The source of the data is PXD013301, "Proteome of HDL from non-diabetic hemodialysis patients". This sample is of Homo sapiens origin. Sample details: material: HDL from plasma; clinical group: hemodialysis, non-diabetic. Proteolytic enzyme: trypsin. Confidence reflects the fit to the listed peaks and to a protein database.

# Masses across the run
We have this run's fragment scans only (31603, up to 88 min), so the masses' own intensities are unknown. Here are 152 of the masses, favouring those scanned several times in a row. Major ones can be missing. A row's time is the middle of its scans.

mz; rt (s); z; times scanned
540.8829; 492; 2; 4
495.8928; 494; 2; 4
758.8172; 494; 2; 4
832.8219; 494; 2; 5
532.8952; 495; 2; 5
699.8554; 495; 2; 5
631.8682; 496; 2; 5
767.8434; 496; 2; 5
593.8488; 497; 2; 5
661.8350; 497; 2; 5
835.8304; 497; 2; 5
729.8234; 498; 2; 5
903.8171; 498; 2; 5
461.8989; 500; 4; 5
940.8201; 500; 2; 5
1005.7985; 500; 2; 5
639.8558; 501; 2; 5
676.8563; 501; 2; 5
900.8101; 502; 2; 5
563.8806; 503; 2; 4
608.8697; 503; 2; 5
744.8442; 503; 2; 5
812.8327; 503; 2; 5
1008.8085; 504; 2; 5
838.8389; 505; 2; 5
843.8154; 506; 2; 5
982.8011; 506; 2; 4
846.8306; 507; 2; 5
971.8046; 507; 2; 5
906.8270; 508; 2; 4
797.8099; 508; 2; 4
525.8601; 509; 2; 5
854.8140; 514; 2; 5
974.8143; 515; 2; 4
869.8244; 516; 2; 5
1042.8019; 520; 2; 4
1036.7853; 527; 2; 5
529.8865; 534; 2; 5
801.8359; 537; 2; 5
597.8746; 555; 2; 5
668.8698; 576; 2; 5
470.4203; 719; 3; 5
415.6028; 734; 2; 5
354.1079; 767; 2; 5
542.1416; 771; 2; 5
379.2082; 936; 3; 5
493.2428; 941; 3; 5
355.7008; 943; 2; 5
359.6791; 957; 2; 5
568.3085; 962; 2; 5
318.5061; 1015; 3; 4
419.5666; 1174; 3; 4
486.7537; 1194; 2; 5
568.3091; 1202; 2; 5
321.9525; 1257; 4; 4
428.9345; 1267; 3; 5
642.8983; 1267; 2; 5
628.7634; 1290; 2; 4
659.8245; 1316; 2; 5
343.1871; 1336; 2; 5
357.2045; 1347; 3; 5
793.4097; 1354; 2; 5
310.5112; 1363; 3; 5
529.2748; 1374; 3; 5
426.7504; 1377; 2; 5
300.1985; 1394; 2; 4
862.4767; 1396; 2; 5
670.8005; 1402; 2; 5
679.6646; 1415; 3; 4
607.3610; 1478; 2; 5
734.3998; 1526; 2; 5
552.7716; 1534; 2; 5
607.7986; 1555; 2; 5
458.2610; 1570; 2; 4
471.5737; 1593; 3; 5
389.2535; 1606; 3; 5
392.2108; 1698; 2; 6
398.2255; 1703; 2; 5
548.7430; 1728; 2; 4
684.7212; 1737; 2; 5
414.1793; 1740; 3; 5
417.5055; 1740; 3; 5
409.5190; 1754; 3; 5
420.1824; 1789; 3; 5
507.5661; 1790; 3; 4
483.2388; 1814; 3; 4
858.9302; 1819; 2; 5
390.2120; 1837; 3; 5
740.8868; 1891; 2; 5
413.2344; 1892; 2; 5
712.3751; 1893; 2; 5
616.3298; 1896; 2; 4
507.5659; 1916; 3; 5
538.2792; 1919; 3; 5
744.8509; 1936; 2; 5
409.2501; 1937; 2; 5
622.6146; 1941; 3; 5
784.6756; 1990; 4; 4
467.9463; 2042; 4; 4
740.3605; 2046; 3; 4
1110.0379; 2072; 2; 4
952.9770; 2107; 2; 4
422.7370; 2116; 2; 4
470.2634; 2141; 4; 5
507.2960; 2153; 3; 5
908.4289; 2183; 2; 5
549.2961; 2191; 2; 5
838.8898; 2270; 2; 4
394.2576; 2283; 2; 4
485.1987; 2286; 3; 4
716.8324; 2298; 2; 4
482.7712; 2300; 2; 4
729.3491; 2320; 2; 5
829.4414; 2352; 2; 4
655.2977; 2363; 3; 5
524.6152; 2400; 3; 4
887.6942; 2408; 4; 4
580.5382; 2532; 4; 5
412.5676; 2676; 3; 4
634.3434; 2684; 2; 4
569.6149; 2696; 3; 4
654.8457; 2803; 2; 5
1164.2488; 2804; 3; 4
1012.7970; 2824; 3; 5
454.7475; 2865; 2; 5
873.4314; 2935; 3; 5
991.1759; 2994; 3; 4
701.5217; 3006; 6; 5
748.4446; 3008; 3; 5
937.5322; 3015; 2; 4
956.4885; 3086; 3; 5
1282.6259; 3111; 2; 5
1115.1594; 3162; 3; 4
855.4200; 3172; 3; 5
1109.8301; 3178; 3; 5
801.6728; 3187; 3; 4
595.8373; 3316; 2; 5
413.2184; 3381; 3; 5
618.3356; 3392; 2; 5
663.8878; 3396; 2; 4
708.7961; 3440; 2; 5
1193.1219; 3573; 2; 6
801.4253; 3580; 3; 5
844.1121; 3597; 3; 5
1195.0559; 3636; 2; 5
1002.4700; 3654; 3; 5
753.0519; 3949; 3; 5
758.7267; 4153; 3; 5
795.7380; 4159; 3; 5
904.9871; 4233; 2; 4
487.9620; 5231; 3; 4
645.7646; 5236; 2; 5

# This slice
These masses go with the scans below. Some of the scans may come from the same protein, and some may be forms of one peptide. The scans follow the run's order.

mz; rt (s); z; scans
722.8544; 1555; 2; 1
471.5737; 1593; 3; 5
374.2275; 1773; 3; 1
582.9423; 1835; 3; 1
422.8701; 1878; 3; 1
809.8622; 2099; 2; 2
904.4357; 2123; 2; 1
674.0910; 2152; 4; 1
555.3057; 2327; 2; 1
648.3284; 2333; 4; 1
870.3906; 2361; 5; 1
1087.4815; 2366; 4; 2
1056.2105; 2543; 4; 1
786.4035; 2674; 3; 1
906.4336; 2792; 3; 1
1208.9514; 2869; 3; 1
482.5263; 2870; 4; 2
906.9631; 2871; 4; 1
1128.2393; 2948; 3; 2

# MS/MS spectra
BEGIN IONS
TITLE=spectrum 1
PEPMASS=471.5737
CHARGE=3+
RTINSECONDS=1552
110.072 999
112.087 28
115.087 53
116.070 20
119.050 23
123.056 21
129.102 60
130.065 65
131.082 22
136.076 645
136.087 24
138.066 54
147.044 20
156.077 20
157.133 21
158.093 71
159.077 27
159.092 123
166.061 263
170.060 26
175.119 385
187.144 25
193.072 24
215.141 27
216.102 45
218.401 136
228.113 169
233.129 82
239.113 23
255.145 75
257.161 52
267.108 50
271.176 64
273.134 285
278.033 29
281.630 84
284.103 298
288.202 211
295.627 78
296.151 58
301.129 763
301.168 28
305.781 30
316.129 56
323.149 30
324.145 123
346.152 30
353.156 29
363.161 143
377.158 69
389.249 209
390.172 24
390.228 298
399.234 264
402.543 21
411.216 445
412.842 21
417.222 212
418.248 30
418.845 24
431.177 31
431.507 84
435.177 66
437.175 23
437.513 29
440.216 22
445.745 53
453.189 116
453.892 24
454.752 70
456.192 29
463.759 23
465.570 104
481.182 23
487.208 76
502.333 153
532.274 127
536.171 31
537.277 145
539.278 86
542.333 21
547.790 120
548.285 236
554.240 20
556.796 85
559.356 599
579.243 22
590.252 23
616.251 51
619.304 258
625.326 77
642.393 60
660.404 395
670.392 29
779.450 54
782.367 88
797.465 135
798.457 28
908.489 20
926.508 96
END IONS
Proposed peptide: YHWEHTGLTLR (almost certain, 99%)
Source protein: Apolipoprotein B-100 (APOB, P04114)
Identified fragments: 110.072 H immonium, 301.129 b2, 136.076 Y immonium, 559.356 y5, 660.404 y6, 175.119 y1, 390.228 y7-H2O^2, 273.134 a2, 399.234 y7^2, 548.285 y9-NH3^2, 417.222 y10^3, 288.202 y2, 389.249 y3, 502.333 y4, 797.465 y7, 159.092 W immonium, 324.145 int HW, 547.790 y9-H2O^2, 453.189 int HWE, 465.570 prec-H2O^3, 926.508 y8, 556.796 y9^2, 625.326 y10^2, 487.208 b3, 158.093 y1-NH3, 454.752 y8-H2O^2, 377.158 b5^2, 435.177 int HWE-H2O, 271.176 y2-NH3, 642.393 y6-H2O, 296.151 int HW-CO, 316.129 int WE, 779.450 y7-H2O, 616.251 b4, 267.108 int EH, 456.192 b7^2, 112.087 R-NH3 immonium, 159.077 int TG, 215.141 int LT, 187.144 int LT-CO, 239.113 int HT, 463.759 y8^2, 131.082 int TG-CO, 542.333 y5-NH3, 908.489 y8-H2O

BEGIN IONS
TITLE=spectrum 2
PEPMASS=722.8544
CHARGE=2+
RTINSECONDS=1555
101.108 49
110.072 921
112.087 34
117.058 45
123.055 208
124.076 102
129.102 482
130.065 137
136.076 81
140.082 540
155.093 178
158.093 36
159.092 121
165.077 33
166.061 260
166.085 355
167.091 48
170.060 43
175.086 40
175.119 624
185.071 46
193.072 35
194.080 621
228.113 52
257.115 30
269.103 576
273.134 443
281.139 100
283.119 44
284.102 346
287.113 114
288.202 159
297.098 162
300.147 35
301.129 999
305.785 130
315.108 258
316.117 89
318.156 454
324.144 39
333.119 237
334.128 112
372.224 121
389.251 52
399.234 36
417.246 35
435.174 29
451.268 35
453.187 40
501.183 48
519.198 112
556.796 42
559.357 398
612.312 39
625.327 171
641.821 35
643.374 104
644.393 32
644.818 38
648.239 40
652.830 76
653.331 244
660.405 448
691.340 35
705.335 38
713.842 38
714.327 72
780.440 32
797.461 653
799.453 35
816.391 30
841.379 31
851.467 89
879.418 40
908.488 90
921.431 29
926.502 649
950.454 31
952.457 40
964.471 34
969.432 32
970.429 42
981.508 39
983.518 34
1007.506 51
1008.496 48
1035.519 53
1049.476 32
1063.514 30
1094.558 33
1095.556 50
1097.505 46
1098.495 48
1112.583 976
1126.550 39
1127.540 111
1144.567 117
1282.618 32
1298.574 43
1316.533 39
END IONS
Proposed peptide: unknown

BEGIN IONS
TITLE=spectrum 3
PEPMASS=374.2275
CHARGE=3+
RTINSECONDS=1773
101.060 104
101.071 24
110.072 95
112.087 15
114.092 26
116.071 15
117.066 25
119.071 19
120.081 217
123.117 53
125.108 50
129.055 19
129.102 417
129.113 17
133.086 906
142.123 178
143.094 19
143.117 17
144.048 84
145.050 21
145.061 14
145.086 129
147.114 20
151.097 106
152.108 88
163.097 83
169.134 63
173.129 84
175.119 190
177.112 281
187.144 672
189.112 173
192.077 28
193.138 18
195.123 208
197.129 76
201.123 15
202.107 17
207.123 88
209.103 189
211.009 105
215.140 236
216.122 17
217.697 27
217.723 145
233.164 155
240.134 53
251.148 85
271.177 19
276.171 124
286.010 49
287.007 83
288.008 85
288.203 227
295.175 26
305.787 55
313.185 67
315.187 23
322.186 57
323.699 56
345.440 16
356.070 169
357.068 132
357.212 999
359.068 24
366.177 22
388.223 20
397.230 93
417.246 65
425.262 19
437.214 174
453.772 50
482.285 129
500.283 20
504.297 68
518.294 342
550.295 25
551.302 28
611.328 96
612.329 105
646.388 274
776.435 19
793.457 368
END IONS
Proposed peptide: LTIFKTELR (almost certain, 99%)
Source protein: Apolipoprotein B-100 (APOB, P04114)
Identified fragments: 187.144 a2, 793.457 y6, 518.294 y4, 646.388 y5, 215.140 b2, 288.203 y2, 120.081 F immonium, 175.119 y1, 397.230 y6^2, 197.129 b2-H2O, 504.297 y8^2, 417.246 y3, 323.699 y5^2, 453.772 y7^2, 315.187 y5-NH3^2, 388.223 y6-H2O^2, 500.283 y4-H2O, 271.177 y2-NH3, 776.435 y6-NH3, 129.113 R immonium, 112.087 R-NH3 immonium
Probable second peptide in the scan: AHLDIAGSLEGHLR, charge 4, m/z 372.95; its peaks: 209.103 b2, 322.186 b3, 425.262 y3, 437.214 b4, 482.285 y4, 550.295 b5, 611.328 y5

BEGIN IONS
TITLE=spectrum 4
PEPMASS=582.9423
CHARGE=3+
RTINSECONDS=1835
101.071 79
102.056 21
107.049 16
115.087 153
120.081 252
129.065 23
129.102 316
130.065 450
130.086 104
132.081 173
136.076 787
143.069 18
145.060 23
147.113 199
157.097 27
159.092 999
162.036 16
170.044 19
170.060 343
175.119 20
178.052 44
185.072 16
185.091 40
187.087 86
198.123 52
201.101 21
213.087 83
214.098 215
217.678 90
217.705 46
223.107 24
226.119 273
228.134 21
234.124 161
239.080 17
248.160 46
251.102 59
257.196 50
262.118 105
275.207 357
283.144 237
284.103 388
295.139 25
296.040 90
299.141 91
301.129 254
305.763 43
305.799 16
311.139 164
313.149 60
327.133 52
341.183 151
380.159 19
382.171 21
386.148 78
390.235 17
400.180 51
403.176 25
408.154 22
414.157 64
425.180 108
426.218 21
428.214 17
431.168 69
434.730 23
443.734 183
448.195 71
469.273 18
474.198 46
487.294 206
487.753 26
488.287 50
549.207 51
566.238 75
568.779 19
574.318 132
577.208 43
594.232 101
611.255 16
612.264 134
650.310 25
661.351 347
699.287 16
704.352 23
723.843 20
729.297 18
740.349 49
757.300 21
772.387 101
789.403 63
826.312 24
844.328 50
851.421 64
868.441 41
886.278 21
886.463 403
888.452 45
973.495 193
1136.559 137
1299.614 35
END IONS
Proposed peptide: WNFYYSPQSSPDKK (almost certain, 99%)
Source protein: Apolipoprotein B-100 (APOB, P04114)
Identified fragments: 159.092 W immonium, 136.076 Y immonium, 886.463 y8, 284.103 b2-NH3, 275.207 y2, 661.351 y6, 129.102 y1-H2O, 226.119 int PQ, 301.129 b2, 120.081 F immonium, 283.144 int FY-CO, 487.294 y4, 147.113 y1, 973.495 y9, 443.734 y8^2, 311.139 int FY, 234.124 int NF-CO, 341.183 int PDK, 1136.559 y10, 612.264 int PQSSPD, 574.318 y5, 425.180 int NFY, 262.118 int NF, 130.086 y1-NH3, 594.232 b4-NH3, 772.387 y7-NH3, 299.141 int YY-CO, 213.087 int PD, 101.071 Q immonium, 448.195 b3, 431.168 b3-NH3, 789.403 y7, 313.149 int SPQ, 251.102 int YS, 327.133 int YY, 198.123 int PQ-CO, 400.180 int SPQS, 844.328 b6-NH3, 257.196 y2-H2O, 474.198 int FYY, 868.441 y8-H2O, 185.091 int SP, 1299.614 y11, 157.097 int SP-CO, 295.139 int SPQ-H2O, 650.310 y11^2, 223.107 int YS-CO, 434.730 y8-H2O^2, 757.300 b5-NH3, 723.843 y12^2, 568.779 y10^2, 469.273 y4-H2O, 390.235 y3, 428.214 int SPDK, 611.255 b4

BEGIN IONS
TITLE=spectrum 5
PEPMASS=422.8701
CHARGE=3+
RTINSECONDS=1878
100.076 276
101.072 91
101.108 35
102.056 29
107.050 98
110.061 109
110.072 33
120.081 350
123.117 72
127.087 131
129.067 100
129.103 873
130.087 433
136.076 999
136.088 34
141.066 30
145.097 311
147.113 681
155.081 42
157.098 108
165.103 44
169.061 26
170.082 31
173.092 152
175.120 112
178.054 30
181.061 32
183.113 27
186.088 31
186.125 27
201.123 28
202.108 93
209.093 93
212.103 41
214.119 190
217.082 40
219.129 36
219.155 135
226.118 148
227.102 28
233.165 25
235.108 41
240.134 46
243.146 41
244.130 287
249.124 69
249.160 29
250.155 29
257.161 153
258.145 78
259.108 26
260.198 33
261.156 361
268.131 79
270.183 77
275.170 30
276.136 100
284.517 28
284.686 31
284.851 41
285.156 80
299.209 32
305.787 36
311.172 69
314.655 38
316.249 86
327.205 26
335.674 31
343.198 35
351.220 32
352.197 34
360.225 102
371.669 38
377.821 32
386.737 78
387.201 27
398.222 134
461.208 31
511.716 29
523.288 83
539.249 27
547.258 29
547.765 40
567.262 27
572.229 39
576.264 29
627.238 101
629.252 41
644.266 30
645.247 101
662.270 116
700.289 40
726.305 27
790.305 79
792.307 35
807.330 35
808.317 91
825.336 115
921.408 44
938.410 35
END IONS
Proposed peptide: ATGVLYDYVNK with an aluminium ion in place of three protons (+23.958 Da) (unlocalised) (highly likely, 90%)
Source protein: Apolipoprotein B-100 (APOB, P04114)
Identified fragments: 136.076 Y immonium, 129.103 y1-H2O, 147.113 y1, 130.087 y1-NH3, 261.156 y2, 145.097 a2, 244.130 y2-NH3, 214.119 int VN, 173.092 b2, 662.270 y5, 825.336 y6, 157.098 int GV, 360.225 y3, 645.247 y5-NH3, 808.317 y6-NH3, 523.288 y4, 258.145 int TGV, 270.183 int GVL, 311.172 b4-H2O, 240.134 int TGV-H2O, 155.081 b2-H2O, 243.146 y2-H2O, 212.103 b3-H2O, 547.765 y9^2, 101.108 K immonium, 807.330 y6-H2O, 343.198 y3-NH3, 644.266 y5-H2O, 726.305 b7-H2O, 186.125 int VN-CO, 539.249 y9-NH3^2

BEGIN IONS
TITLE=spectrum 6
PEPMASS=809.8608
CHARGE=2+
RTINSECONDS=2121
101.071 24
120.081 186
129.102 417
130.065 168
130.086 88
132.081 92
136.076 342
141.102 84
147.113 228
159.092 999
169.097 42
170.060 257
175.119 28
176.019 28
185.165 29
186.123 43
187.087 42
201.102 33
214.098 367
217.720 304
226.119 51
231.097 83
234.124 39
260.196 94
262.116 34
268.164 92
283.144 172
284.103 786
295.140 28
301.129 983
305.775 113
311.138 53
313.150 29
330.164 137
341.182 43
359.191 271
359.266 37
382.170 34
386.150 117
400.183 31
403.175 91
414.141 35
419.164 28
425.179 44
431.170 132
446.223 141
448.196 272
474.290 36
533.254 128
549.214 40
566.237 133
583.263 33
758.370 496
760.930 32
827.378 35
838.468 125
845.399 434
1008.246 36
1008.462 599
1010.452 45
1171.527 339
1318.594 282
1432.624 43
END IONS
Relative to scan 4, the neutral mass is about 128.10 Da lighter. Recurring here: that scan's b2, b3 and y1. Moved by the same mass: scan 4's y4 to 359.191 (y3 here), y5 to 446.223 (y4 here), y6 to 533.254 (y5 here), y8 to 758.370 (y7 here), y9 to 845.399 (y8 here).
Proposed peptide: WNFYYSPQSSPDK (almost certain, 99%)
Source protein: Apolipoprotein B-100 (APOB, P04114)
Identified fragments: 159.092 W immonium, 301.129 b2, 284.103 b2-NH3, 1008.462 y9, 758.370 y7, 845.399 y8, 129.102 y1-H2O, 136.076 Y immonium, 1171.527 y10, 1318.594 y11, 448.196 b3, 359.191 y3, 147.113 y1, 120.081 F immonium, 283.144 int FY-CO, 446.223 y4, 431.170 b3-NH3, 533.254 y5, 130.086 y1-NH3, 311.138 int FY, 226.119 int PQ, 425.179 int NFY, 1432.624 y12, 341.182 y3-H2O, 234.124 int NF-CO, 262.116 int NF, 400.183 int SPQS, 313.150 int SPQ, 295.140 int SPQ-H2O, 101.071 Q immonium

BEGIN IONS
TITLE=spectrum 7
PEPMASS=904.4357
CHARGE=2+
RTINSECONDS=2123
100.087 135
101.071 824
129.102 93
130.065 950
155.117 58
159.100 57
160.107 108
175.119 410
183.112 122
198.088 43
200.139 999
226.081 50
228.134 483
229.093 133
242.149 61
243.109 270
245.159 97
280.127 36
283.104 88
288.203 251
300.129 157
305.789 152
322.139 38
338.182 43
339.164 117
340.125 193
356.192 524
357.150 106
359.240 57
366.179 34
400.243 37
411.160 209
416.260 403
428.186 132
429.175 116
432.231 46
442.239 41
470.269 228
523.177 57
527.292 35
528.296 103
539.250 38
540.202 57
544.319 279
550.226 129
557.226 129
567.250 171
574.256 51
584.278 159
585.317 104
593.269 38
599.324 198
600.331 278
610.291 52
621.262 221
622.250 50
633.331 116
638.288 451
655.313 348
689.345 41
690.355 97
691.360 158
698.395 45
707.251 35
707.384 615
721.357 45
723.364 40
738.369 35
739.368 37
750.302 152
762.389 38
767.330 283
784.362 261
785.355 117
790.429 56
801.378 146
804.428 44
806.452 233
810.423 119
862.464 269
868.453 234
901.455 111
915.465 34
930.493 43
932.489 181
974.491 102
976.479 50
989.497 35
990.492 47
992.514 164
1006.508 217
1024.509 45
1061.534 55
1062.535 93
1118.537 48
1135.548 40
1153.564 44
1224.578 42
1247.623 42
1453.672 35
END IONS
Proposed peptide: NLQNNAEW[+31.9898]VYQGAIR (highly likely, 90%)
Source protein: Apolipoprotein B-100 (APOB, P04114)
Identified fragments: 200.139 a2, 101.071 Q immonium, 707.384 y6, 356.192 b3, 228.134 b2, 638.288 b6-NH3, 175.119 y1, 416.260 y4, 655.313 b6, 767.330 b7-NH3, 544.319 y5, 243.109 int QN, 784.362 b7, 288.203 y2, 806.452 y7, 567.250 b5-NH3, 584.278 b5, 300.129 int NNA, 229.093 int NN, 428.186 int QNNA, 339.164 b3-NH3, 429.175 int NNAE, 357.150 int QNN, 690.355 y6-NH3, 242.149 int LQ, 359.240 y3, 1024.509 y8, 1153.564 y9, 338.182 b3-H2O, 1135.548 y9-H2O, 527.292 y5-NH3

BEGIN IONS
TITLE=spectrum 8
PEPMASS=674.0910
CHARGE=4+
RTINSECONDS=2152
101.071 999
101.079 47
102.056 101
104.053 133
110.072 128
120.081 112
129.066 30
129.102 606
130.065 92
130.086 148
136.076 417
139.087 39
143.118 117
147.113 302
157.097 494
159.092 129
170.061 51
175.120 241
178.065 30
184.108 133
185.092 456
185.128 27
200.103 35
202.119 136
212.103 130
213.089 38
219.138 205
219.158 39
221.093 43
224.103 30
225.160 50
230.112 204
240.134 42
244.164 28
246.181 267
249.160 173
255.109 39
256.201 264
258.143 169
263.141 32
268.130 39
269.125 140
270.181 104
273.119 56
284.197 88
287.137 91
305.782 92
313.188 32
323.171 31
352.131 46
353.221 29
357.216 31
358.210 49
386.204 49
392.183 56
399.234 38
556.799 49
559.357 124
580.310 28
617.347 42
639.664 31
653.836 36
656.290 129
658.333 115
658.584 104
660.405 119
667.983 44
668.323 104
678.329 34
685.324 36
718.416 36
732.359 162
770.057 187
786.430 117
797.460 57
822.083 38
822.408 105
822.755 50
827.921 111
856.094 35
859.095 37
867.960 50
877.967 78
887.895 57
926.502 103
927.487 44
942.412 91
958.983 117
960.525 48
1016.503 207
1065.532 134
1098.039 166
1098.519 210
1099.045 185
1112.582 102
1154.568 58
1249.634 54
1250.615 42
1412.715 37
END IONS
Against scan 1, this peptide measures about 1280.64 Da heavier. Recurring here: scan 1's y1, y5, y6, y7, y7^2, y8 and y9^2.
Proposed peptide: [+57.0215]-ATGVLYDYVNKYHWEHTGLTLR (more likely than not, 75%)
Source protein: Apolipoprotein B-100 (APOB, P04114), if the peptide is right
Identified fragments: 101.071 a1, 136.076 Y immonium, 175.120 y1, 1016.503 y16^2, 230.112 b2, 770.057 y18^3, 258.143 int TGV, 1098.039 y17^2, 732.359 y17^3, 269.125 b3-H2O, 202.119 a2, 212.103 b2-H2O, 159.092 W immonium, 110.072 H immonium, 559.357 y5, 660.405 y6, 958.983 y15^2, 827.921 y13^2, 270.181 int GVL, 926.502 y8, 1112.582 y9, 102.056 E immonium, 287.137 b3, 1154.568 y18^2, 797.460 y7, 392.183 int LYD, 1249.634 y10, 386.204 b4, 556.799 y9^2, 358.210 a4, 240.134 int TGV-H2O, 399.234 y7^2, 822.083 y20^3, 1412.715 y11, 639.664 y15^3, 129.066 b1

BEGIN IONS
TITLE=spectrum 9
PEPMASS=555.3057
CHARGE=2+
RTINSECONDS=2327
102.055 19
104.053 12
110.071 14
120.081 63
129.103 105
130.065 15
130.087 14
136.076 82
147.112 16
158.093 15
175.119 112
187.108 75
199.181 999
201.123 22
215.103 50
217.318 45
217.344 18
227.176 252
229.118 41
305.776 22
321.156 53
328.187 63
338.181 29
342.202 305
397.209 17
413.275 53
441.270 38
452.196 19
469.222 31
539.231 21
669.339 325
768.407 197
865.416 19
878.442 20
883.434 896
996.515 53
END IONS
Proposed peptide: LIDVISMYR (almost certain, 99%)
Source protein: Apolipoprotein B-100 (APOB, P04114)
Identified fragments: 199.181 a2, 883.434 y7, 669.339 y5, 342.202 b3, 227.176 b2, 768.407 y6, 175.119 y1, 136.076 Y immonium, 187.108 int DV-CO, 328.187 int IDV, 413.275 a4, 996.515 y8, 321.156 y2-NH3, 215.103 int DV, 229.118 int ID, 441.270 b4, 469.222 y3, 338.181 y2, 201.123 int IS, 539.231 y4-NH3, 452.196 y3-NH3, 865.416 y7-H2O, 158.093 y1-NH3, 104.053 M immonium

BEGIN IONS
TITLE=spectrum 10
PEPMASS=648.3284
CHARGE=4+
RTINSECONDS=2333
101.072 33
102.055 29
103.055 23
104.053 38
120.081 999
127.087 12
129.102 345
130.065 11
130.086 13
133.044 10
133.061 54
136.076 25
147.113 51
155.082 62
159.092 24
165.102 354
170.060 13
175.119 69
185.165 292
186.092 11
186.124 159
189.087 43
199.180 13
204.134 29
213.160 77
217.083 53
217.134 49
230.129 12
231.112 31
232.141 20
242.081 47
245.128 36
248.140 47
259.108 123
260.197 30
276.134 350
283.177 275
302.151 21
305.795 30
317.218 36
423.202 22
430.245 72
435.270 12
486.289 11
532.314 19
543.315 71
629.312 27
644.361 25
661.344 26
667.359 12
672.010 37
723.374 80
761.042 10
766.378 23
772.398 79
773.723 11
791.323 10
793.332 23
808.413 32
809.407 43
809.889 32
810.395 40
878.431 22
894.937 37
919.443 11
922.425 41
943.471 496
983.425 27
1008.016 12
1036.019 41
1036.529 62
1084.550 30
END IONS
Proposed peptide: FQFPGKPGIYTREELC[+57.0215]TMFIR (almost certain, 99%)
Source protein: Apolipoprotein B-100 (APOB, P04114)
Identified fragments: 120.081 F immonium, 943.471 y15^2, 276.134 b2, 283.177 int PGK, 186.124 int GK, 259.108 b2-NH3, 723.374 y18^3, 772.398 y19^3, 430.245 int FPGK, 175.119 y1, 1036.529 y17^2 M+1, 155.082 int PG, 217.134 int FP-CO, 248.140 a2, 1036.019 y17^2, 810.395 y12^2 M+1, 104.053 M immonium, 672.010 y16^3, 894.937 y14^2, 245.128 int FP, 101.072 Q immonium, 809.889 y12^2, 1084.550 y18^2, 102.055 E immonium, 629.312 y15^3, 136.076 Y immonium, 423.202 b3, 302.151 int FPG, 435.270 y3, 127.087 int PG-CO, 667.359 y5, 133.044 C(cam) immonium

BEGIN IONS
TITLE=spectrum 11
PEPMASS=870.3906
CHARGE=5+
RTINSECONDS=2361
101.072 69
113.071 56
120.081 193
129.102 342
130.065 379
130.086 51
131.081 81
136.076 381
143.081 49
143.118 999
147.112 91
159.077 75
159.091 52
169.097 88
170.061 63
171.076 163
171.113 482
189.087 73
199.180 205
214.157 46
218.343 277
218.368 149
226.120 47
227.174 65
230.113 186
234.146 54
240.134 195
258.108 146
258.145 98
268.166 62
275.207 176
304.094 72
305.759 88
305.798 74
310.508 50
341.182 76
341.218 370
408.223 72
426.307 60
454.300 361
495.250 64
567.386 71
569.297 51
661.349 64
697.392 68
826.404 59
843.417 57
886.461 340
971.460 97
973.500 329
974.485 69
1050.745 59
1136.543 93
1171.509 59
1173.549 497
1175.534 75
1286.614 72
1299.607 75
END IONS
Proposed peptide: GISTSAASPAVGTVGMDM[+15.9949]DEDDDFSKWNFYYSPQSSPDKK isolated at M+1 (less likely, 35%) or GISTSAASPAVGTVGM[+15.9949]DMDEDDDFSKWNFYYSPQSSPDKK isolated at M+1 (less likely, 35%) or GISTSAASPAVGTVGMDMDEDDDFSKW[+15.9949]NFYYSPQSSPDKK isolated at M+1 (less likely, 15%)
The site of the modification is ambiguous.
Source protein: Apolipoprotein B-100 (APOB, P04114)
Identified fragments (first sequence): 143.118 a2, 171.113 b2, 136.076 Y immonium, 129.102 y1-H2O, 886.461 y8, 973.500 y9, 240.134 b3-H2O, 120.081 F immonium, 230.113 int SAA, 275.207 y2, 171.076 int ST-H2O, 258.145 b3, 1136.543 y10, 147.112 y1, 169.097 int PA, 131.081 int SA-CO, 341.182 b4-H2O, 159.077 int SA, 1299.607 y11, 189.087 int ST, 304.094 int GMD, 101.072 Q immonium, 661.349 y6, 268.166 int PAV, 843.417 b10, 159.091 W immonium, 130.086 y1-NH3, 143.081 int AA, 226.120 int PQ

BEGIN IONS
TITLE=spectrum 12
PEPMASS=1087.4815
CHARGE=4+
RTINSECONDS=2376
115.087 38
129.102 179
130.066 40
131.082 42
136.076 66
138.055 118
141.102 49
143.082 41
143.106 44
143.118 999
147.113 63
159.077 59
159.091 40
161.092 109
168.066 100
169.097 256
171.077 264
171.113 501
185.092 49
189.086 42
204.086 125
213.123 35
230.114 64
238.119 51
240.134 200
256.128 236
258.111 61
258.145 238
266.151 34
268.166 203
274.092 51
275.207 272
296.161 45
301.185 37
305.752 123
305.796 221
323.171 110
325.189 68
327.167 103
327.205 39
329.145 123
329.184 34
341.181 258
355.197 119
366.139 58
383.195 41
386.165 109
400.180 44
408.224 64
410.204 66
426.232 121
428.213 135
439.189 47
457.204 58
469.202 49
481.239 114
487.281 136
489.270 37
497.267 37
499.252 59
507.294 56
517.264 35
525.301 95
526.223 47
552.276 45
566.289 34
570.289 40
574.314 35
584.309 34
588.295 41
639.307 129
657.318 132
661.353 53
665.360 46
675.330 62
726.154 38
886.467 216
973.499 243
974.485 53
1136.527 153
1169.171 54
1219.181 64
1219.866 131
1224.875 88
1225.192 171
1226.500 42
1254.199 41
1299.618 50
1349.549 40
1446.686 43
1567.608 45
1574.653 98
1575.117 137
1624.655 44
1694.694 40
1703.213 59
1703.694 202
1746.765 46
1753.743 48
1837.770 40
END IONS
Proposed peptide: GISTSAASPAVGTVGM[+15.9949]DMDEDDDFSKWNFYYSPQSSPDKK (about even, 45%) or GISTSAASPAVGTVGMDM[+15.9949]DEDDDFSKWNFYYSPQSSPDKK (about even, 45%)
The site of the modification is ambiguous.
Source protein: Apolipoprotein B-100 (APOB, P04114)
Identified fragments (first sequence): 143.118 a2, 171.113 b2, 275.207 y2, 171.077 int ST-H2O, 341.181 b4-H2O, 169.097 int PA, 973.499 y9, 258.145 b3, 256.128 int ASP, 886.467 y8, 268.166 int PAV, 240.134 b3-H2O, 129.102 y1-H2O, 487.281 y4, 428.213 b5-H2O, 657.318 b8-H2O, 426.232 int PAVGT, 355.197 int SPAV, 161.092 int ST-CO, 327.167 int AASP, 1574.653 y26^2, 525.301 int PAVGTV, 1224.875 y32^3, 325.189 int PAVG, 136.076 Y immonium, 230.114 int SAA, 147.113 y1, 675.330 b8, 499.252 b6-H2O, 159.077 int SA, 1703.213 y29^2, 661.353 y6, 238.119 int ASP-H2O, 1299.618 y11, 185.092 int SP, 141.102 int PA-CO, 1746.765 b19-H2O, 296.161 y8^3, 400.180 int SPQS, 1446.686 y12, 131.082 int SA-CO, 189.086 int ST, 588.295 b7, 143.082 int AA, 1694.694 y29-NH3^2, 159.091 W immonium, 570.289 b7-H2O, 115.087 int AA-CO, 489.270 a6, 517.264 b6, 574.314 y5, 329.184 int AVGT

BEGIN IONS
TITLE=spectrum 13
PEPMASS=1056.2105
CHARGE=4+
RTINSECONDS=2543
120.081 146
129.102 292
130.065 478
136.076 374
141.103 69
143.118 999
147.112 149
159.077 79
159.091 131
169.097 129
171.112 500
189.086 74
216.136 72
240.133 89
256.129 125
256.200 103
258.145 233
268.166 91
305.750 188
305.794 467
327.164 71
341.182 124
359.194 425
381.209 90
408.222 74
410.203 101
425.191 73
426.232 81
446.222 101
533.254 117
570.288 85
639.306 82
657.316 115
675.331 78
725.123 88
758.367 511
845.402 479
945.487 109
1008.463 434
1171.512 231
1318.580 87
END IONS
Proposed peptide: GISTSAASPAVGTVGMDM[+15.9949]DEDDDFSKWNFYYSPQSSPDK isolated at M+3 (about even, 40%) or GISTSAASPAVGTVGM[+15.9949]DMDEDDDFSKWNFYYSPQSSPDK isolated at M+3 (less likely, 35%) or GISTSAASPAVGTVGMDMDEDDDFSKW[+15.9949]NFYYSPQSSPDK isolated at M+3 (less likely, 15%)
The site of the modification is ambiguous.
Source protein: Apolipoprotein B-100 (APOB, P04114)
Identified fragments (first sequence): 143.118 a2, 758.367 y7, 171.112 b2, 845.402 y8, 1008.463 y9, 359.194 b4, 136.076 Y immonium, 129.102 y1-H2O, 258.145 b3, 1171.512 y10, 147.112 y1, 120.081 F immonium, 159.091 W immonium, 169.097 int PA, 256.129 int ASP, 341.182 b4-H2O, 533.254 y5, 657.316 b8-H2O, 446.222 b5, 268.166 int PAV, 240.133 b3-H2O, 1318.580 y11, 570.288 b7-H2O, 426.232 int PAVGT, 159.077 int SA, 675.331 b8, 189.086 int ST, 216.136 int SK, 327.164 int AASP, 141.103 int PA-CO

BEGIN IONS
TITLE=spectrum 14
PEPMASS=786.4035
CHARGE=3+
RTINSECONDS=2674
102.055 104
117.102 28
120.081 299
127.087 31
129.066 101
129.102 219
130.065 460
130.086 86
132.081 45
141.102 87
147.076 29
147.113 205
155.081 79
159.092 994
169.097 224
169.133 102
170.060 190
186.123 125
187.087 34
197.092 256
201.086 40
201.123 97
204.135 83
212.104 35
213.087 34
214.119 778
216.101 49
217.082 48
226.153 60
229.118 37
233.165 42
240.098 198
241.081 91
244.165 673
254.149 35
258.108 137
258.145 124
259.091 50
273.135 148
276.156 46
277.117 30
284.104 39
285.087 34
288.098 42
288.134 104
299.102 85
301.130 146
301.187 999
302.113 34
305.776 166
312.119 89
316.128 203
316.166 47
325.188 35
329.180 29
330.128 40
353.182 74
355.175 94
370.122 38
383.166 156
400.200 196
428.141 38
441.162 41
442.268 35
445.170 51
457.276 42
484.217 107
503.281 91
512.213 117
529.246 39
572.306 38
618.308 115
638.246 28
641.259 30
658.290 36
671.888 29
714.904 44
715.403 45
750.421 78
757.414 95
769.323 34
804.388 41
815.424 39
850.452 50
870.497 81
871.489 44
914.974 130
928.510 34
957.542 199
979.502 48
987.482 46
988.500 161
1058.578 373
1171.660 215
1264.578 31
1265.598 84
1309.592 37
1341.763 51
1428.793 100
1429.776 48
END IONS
Proposed peptide: VNWEEEAASGLLTSLK[+57.0215]DNVPK (more likely than not, 80%) or VNWEEEAASGLLTSLKD[+57.0215]NVPK (less likely, 5%)
The site of the modification is ambiguous.
Source protein: Apolipoprotein B-100 (APOB, P04114)
Identified fragments (first sequence): 159.092 W immonium, 214.119 b2, 244.165 y2, 1058.578 y9, 197.092 b2-NH3, 129.102 y1-H2O, 1171.660 y10, 147.113 y1, 316.128 int WE, 957.542 y8, 400.200 b3, 383.166 b3-NH3, 273.135 int NW-CO, 301.130 int NW, 914.974 y17^2, 186.123 a2, 258.145 int SGL, 512.213 b4-NH3, 288.134 int WE-CO, 102.055 E immonium, 1428.793 y13, 201.123 int SL, 757.414 y6, 241.081 int EE-H2O, 312.119 int EEA-H2O, 130.086 y1-NH3, 870.497 y7, 750.421 y14^2, 226.153 y2-H2O, 1341.763 y12, 445.170 int WEE, 259.091 int EE, 850.452 y16^2, 979.502 y18^2, 715.403 y13^2 M+1, 714.904 y13^2, 457.276 y4, 330.128 int EEA, 201.086 int EA, 529.246 b4, 572.306 y5, 658.290 b5, 769.323 b6-H2O, 641.259 b5-NH3, 329.180 int ASGL

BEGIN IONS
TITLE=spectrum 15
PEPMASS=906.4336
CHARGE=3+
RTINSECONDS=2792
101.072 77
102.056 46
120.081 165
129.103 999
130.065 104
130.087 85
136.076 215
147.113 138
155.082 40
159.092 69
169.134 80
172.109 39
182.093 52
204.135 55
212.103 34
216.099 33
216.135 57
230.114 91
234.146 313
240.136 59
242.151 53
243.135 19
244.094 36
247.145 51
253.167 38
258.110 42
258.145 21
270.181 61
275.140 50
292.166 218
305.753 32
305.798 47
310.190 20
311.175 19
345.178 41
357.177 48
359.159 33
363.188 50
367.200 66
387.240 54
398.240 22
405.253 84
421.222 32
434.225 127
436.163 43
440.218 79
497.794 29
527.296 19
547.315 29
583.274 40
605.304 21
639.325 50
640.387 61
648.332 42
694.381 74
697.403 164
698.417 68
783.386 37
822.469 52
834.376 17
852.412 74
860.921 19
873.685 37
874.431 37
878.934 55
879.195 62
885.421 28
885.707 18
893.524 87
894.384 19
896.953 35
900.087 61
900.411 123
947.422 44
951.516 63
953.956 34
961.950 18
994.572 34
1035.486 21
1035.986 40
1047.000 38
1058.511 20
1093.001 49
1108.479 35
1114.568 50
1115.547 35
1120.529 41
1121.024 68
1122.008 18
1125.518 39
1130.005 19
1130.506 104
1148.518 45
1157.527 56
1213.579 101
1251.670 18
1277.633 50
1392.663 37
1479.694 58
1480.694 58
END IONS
Proposed peptide: YKLQDFSDQLSDYYEKFIAESK (almost certain, 99%)
Source protein: Apolipoprotein B-100 (APOB, P04114)
Identified fragments: 129.103 y1-H2O, 234.146 y2, 292.166 b2, 136.076 Y immonium, 120.081 F immonium, 147.113 y1, 434.225 y4, 1213.579 y20^2, 130.087 y1-NH3, 405.253 b3, 101.072 Q immonium, 694.381 y6, 852.412 y14-NH3^2, 951.516 y8, 1480.694 y12 M+1, 1479.694 y12, 216.135 y2-H2O, 387.240 b3-H2O, 822.469 y7, 1277.633 y10, 275.140 b2-NH3, 639.325 y10^2, 1114.568 y9, 363.188 y3, 1093.001 y18^2, 357.177 int LQD, 102.056 E immonium, 1148.518 y19-NH3^2, 648.332 b5, 345.178 y3-H2O, 1035.986 y17^2 M+1, 1125.518 b9, 1392.663 y11, 1108.479 b9-NH3, 547.315 y5, 1035.486 y17^2, 860.921 y14^2, 961.950 y16^2

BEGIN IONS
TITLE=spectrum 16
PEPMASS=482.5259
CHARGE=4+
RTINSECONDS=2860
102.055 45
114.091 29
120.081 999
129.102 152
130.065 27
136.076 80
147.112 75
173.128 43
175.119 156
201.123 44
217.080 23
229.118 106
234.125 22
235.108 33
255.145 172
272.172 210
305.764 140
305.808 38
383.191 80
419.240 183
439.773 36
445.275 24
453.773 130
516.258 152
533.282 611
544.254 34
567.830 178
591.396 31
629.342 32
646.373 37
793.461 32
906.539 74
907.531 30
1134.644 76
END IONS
Proposed peptide: VKHLIDSLIDFLNFPR (almost certain, 98%)
Source protein: Apolipoprotein B-100 (APOB, P04114)
Identified fragments: 120.081 F immonium, 533.282 y4, 272.172 y2, 419.240 y3, 567.830 b10^2, 255.145 y2-NH3, 175.119 y1, 516.258 y4-NH3, 453.773 b8^2, 229.118 int ID, 1134.644 b10, 906.539 b8, 201.123 int SL, 173.128 int SL-CO, 646.373 y5, 793.461 b7, 629.342 y5-NH3, 591.396 b5

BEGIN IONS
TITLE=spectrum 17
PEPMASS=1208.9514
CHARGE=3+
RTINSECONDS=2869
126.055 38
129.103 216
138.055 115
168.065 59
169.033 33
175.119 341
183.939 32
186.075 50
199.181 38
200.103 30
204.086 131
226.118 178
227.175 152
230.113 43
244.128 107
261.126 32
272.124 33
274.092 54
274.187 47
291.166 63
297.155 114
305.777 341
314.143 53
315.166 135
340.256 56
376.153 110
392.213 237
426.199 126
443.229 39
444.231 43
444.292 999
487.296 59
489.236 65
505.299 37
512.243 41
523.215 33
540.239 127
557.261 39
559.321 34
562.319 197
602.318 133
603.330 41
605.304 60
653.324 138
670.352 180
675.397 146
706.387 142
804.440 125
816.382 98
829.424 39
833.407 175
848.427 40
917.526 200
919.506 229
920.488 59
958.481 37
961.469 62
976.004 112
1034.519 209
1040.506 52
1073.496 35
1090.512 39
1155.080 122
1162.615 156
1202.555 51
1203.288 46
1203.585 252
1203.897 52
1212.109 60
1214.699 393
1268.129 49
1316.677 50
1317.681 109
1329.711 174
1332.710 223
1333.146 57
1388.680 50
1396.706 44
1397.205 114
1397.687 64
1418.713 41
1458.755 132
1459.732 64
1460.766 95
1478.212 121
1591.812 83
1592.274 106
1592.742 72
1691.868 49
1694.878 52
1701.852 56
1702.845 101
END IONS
Proposed peptide: DKAQNLYQELLTQEGQASFQGLKDNVFDGLVR (almost certain, 99%)
Source protein: Apolipoprotein B-100 (APOB, P04114)
Identified fragments: 444.292 y4, 175.119 y1, 1203.585 b10, 919.506 y8, 1332.710 y12, 1034.519 y9, 670.352 b6, 226.118 b2-H2O, 833.407 b7, 1162.615 y10, 227.175 int LL, 706.387 y6, 653.324 b6-NH3, 315.166 b3, 540.239 b5-NH3, 426.199 b4-NH3, 804.440 y14^2, 1155.080 y21^2, 297.155 b3-H2O, 1397.205 y25^2 M+1, 976.004 y18^2, 244.128 b2, 816.382 b7-NH3, 1460.766 y13, 1591.812 y28^2, 961.469 b8, 314.143 int AQN, 1040.506 y19^2, 1694.878 y15, 1316.677 b11, 274.187 y2, 1203.288 prec-NH3^3, 1396.706 y25^2, 230.113 int TQ, 1090.512 b9, 557.261 b5, 443.229 b4, 199.181 int LL-CO, 1073.496 b9-NH3, 559.321 y5, 200.103 int AQ

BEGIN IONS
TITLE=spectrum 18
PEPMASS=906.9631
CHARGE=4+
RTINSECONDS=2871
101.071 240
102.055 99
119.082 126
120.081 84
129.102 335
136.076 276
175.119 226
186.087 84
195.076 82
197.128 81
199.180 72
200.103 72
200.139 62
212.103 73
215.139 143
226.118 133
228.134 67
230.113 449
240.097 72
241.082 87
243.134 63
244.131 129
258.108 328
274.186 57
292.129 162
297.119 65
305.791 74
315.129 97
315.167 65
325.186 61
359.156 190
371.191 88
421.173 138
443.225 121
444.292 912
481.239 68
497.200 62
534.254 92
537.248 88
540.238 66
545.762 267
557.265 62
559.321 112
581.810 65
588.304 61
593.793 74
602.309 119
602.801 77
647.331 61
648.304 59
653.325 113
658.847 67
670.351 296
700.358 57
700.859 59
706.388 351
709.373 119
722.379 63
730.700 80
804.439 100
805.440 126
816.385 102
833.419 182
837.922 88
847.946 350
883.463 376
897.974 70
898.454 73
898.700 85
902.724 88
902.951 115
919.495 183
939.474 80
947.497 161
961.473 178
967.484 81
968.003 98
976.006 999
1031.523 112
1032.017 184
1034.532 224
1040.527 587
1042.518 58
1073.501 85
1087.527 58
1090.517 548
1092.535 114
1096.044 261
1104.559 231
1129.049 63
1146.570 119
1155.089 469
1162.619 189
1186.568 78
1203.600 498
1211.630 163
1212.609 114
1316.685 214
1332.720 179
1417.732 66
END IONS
The same neutral mass as scan 17, at another charge and at about the same time. Shared peaks include that scan's y8, y9, y10, y12, y14^2, y18^2, y19^2 and y21^2.
Proposed peptide: DKAQNLYQELLTQEGQASFQGLKDNVFDGLVR (almost certain, 99%)
Source protein: Apolipoprotein B-100 (APOB, P04114)
Identified fragments: 976.006 y18^2, 444.292 y4, 1040.527 y19^2, 1090.517 b9, 1203.600 b10, 1155.089 y21^2, 230.113 int TQ, 883.463 y16^2, 706.388 y6, 847.946 y15^2, 258.108 int QE, 670.351 b6, 136.076 Y immonium, 545.762 b9^2, 1096.044 y20-NH3^2, 101.071 Q immonium, 1104.559 y20^2, 175.119 y1, 1034.532 y9, 1316.685 b11, 359.156 int TQE, 1162.619 y10, 1032.017 y19-NH3^2, 919.495 y8, 833.419 b7, 1332.720 y12, 961.473 b8, 1211.630 y22^2, 292.129 int YQ, 947.497 y17^2, 215.139 int LT, 421.173 int YQE, 226.118 b2-H2O, 244.131 b2, 443.225 b4, 709.373 b12^2, 1146.570 y21-NH3^2, 602.309 b10^2, 653.325 b6-NH3, 1031.523 y19-H2O^2, 559.321 y5, 816.385 b7-NH3, 804.439 y14^2, 102.055 E immonium, 315.129 int QEG, 534.254 int LYQE, 537.248 b9-NH3^2, 837.922 b14^2, 371.191 int QEL, 1073.501 b9-NH3, 186.087 int GQ, 120.081 F immonium, 967.484 y18-NH3^2, 197.128 int LT-H2O, 1186.568 b10-NH3, 593.793 b10-NH3^2, 212.103 int TQ-H2O, 240.097 int QE-H2O, 200.103 int AQ, 481.239 b8^2, 658.847 b11^2, 228.134 int NL, 1417.732 b12, 540.238 b5-NH3, 297.119 int QEG-H2O, 315.167 b3, 581.810 y10^2, 243.134 int EL, 722.379 y13-NH3^2, 200.139 int KA, 557.265 b5, 700.859 b12-NH3^2, 274.186 y2, 700.358 b12-H2O^2

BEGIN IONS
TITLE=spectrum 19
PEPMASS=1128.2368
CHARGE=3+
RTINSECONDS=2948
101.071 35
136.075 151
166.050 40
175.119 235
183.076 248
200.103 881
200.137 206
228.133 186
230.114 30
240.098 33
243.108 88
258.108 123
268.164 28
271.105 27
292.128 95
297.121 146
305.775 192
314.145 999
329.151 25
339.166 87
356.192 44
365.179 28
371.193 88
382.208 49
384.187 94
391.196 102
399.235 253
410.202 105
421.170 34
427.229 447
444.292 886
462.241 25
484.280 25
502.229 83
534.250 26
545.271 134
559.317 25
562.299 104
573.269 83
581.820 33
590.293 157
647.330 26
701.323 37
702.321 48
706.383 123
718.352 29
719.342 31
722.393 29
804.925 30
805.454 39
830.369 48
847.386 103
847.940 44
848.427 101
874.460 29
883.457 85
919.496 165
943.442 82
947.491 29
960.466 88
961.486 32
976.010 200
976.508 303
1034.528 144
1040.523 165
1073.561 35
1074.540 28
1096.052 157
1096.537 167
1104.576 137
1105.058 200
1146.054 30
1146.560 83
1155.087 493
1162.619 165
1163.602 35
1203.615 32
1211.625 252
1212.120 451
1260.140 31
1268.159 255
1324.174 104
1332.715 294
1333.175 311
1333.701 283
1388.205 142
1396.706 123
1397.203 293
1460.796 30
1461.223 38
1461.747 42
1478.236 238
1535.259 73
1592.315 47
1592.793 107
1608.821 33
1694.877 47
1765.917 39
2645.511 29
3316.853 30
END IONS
Proposed peptide: AQNLYQELLTQEGQASFQGLKDNVFDGLVR isolated at M+1 (about even, 55%) or AQNLYQELLTQ[+0.9840]EGQASFQGLKDNVFDGLVR (less likely, 30%)
A deamidated peptide is hard to tell from a heavier isotope of the unmodified one.
Source protein: Apolipoprotein B-100 (APOB, P04114)
Identified fragments (first sequence): 314.145 b3, 444.292 y4, 200.103 b2, 1155.087 y21^2, 1212.120 y22^2 M+1, 427.229 b4, 976.508 y18^2 M+1, 1332.715 y12, 1397.203 y25^2 M+1, 1268.159 y23^2, 399.235 a4, 1211.625 y22^2, 183.076 b2-NH3, 1478.236 y26^2, 175.119 y1, 200.137 int NL-CO, 976.010 y18^2, 228.133 int NL, 1040.523 y19^2, 919.496 y8, 1162.619 y10, 1096.052 y20-NH3^2, 590.293 b5, 136.075 Y immonium, 297.121 b3-NH3, 1034.528 y9, 1388.205 y25-NH3^2, 706.383 y6, 258.108 int QE, 1396.706 y25^2, 410.202 b4-NH3, 1324.174 y24-NH3^2, 562.299 a5, 847.386 b7, 391.196 int NLY, 292.128 int YQ, 243.108 int QN, 960.466 b8, 371.193 int QEL, 883.457 y16^2, 573.269 b5-NH3, 1146.560 y21-NH3^2, 943.442 b8-NH3, 830.369 b7-NH3, 702.321 b6-NH3 M+1, 1694.877 y15, 847.940 y15^2, 356.192 int QNL, 805.454 y7, 1765.917 y16, 1461.223 b26-NH3^2, 701.323 b6-NH3, 101.071 Q immonium, 1073.561 b9, 421.170 int YQE, 581.820 y10^2, 240.098 int QE-H2O, 1146.054 y21-H2O^2, 1460.796 y13, 230.114 int TQ, 947.491 y17^2, 722.393 y13-NH3^2, 874.460 y16-H2O^2, 718.352 b6, 559.317 y5

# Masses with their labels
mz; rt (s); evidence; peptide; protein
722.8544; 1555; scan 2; unknown; -
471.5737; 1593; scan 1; YHWEHTGLTLR; APOB
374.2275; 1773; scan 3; LTIFKTELR; APOB
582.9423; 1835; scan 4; WNFYYSPQSSPDKK; APOB
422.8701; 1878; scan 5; ATGVLYDYVNK with an aluminium ion in place of three protons (+23.958 Da); the site is not settled; APOB
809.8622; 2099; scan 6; WNFYYSPQSSPDK; APOB
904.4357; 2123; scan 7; NLQNNAEW[+31.9898]VYQGAIR; APOB
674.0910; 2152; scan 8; [+57.0215]-ATGVLYDYVNKYHWEHTGLTLR (uncertain); APOB, if the peptide is right
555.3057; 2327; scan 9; LIDVISMYR; APOB
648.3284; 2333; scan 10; FQFPGKPGIYTREELC[+57.0215]TMFIR; APOB
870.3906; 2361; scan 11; GISTSAASPAVGTVGMDM[+15.9949]DEDDDFSKWNFYYSPQSSPDKK isolated at M+1 (site uncertain); APOB
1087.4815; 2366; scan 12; GISTSAASPAVGTVGM[+15.9949]DMDEDDDFSKWNFYYSPQSSPDKK (site uncertain); APOB
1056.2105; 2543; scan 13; GISTSAASPAVGTVGMDM[+15.9949]DEDDDFSKWNFYYSPQSSPDK isolated at M+3 (site uncertain); APOB
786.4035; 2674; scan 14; VNWEEEAASGLLTSLK[+57.0215]DNVPK (site uncertain); APOB
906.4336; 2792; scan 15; YKLQDFSDQLSDYYEKFIAESK; APOB
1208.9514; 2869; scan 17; DKAQNLYQELLTQEGQASFQGLKDNVFDGLVR; APOB
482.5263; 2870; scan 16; VKHLIDSLIDFLNFPR; APOB
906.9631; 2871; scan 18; DKAQNLYQELLTQEGQASFQGLKDNVFDGLVR; APOB
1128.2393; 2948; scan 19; AQNLYQELLTQEGQASFQGLKDNVFDGLVR isolated at M+1 (uncertain); APOB

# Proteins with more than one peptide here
- Scans 1, 3, 4, 5, 6, 7, 9, 10, 11, 12, 13, 14, 15, 16, 17, 18 and 19: 15 peptides of Apolipoprotein B-100 (APOB, P04114). These scans cover residues 3996-4044, 4056-4098, 4107-4121, 4146-4177, 4186-4222, 4262-4270 and 4497-4518 of its 4563 residues. Scan 8 may belong here too.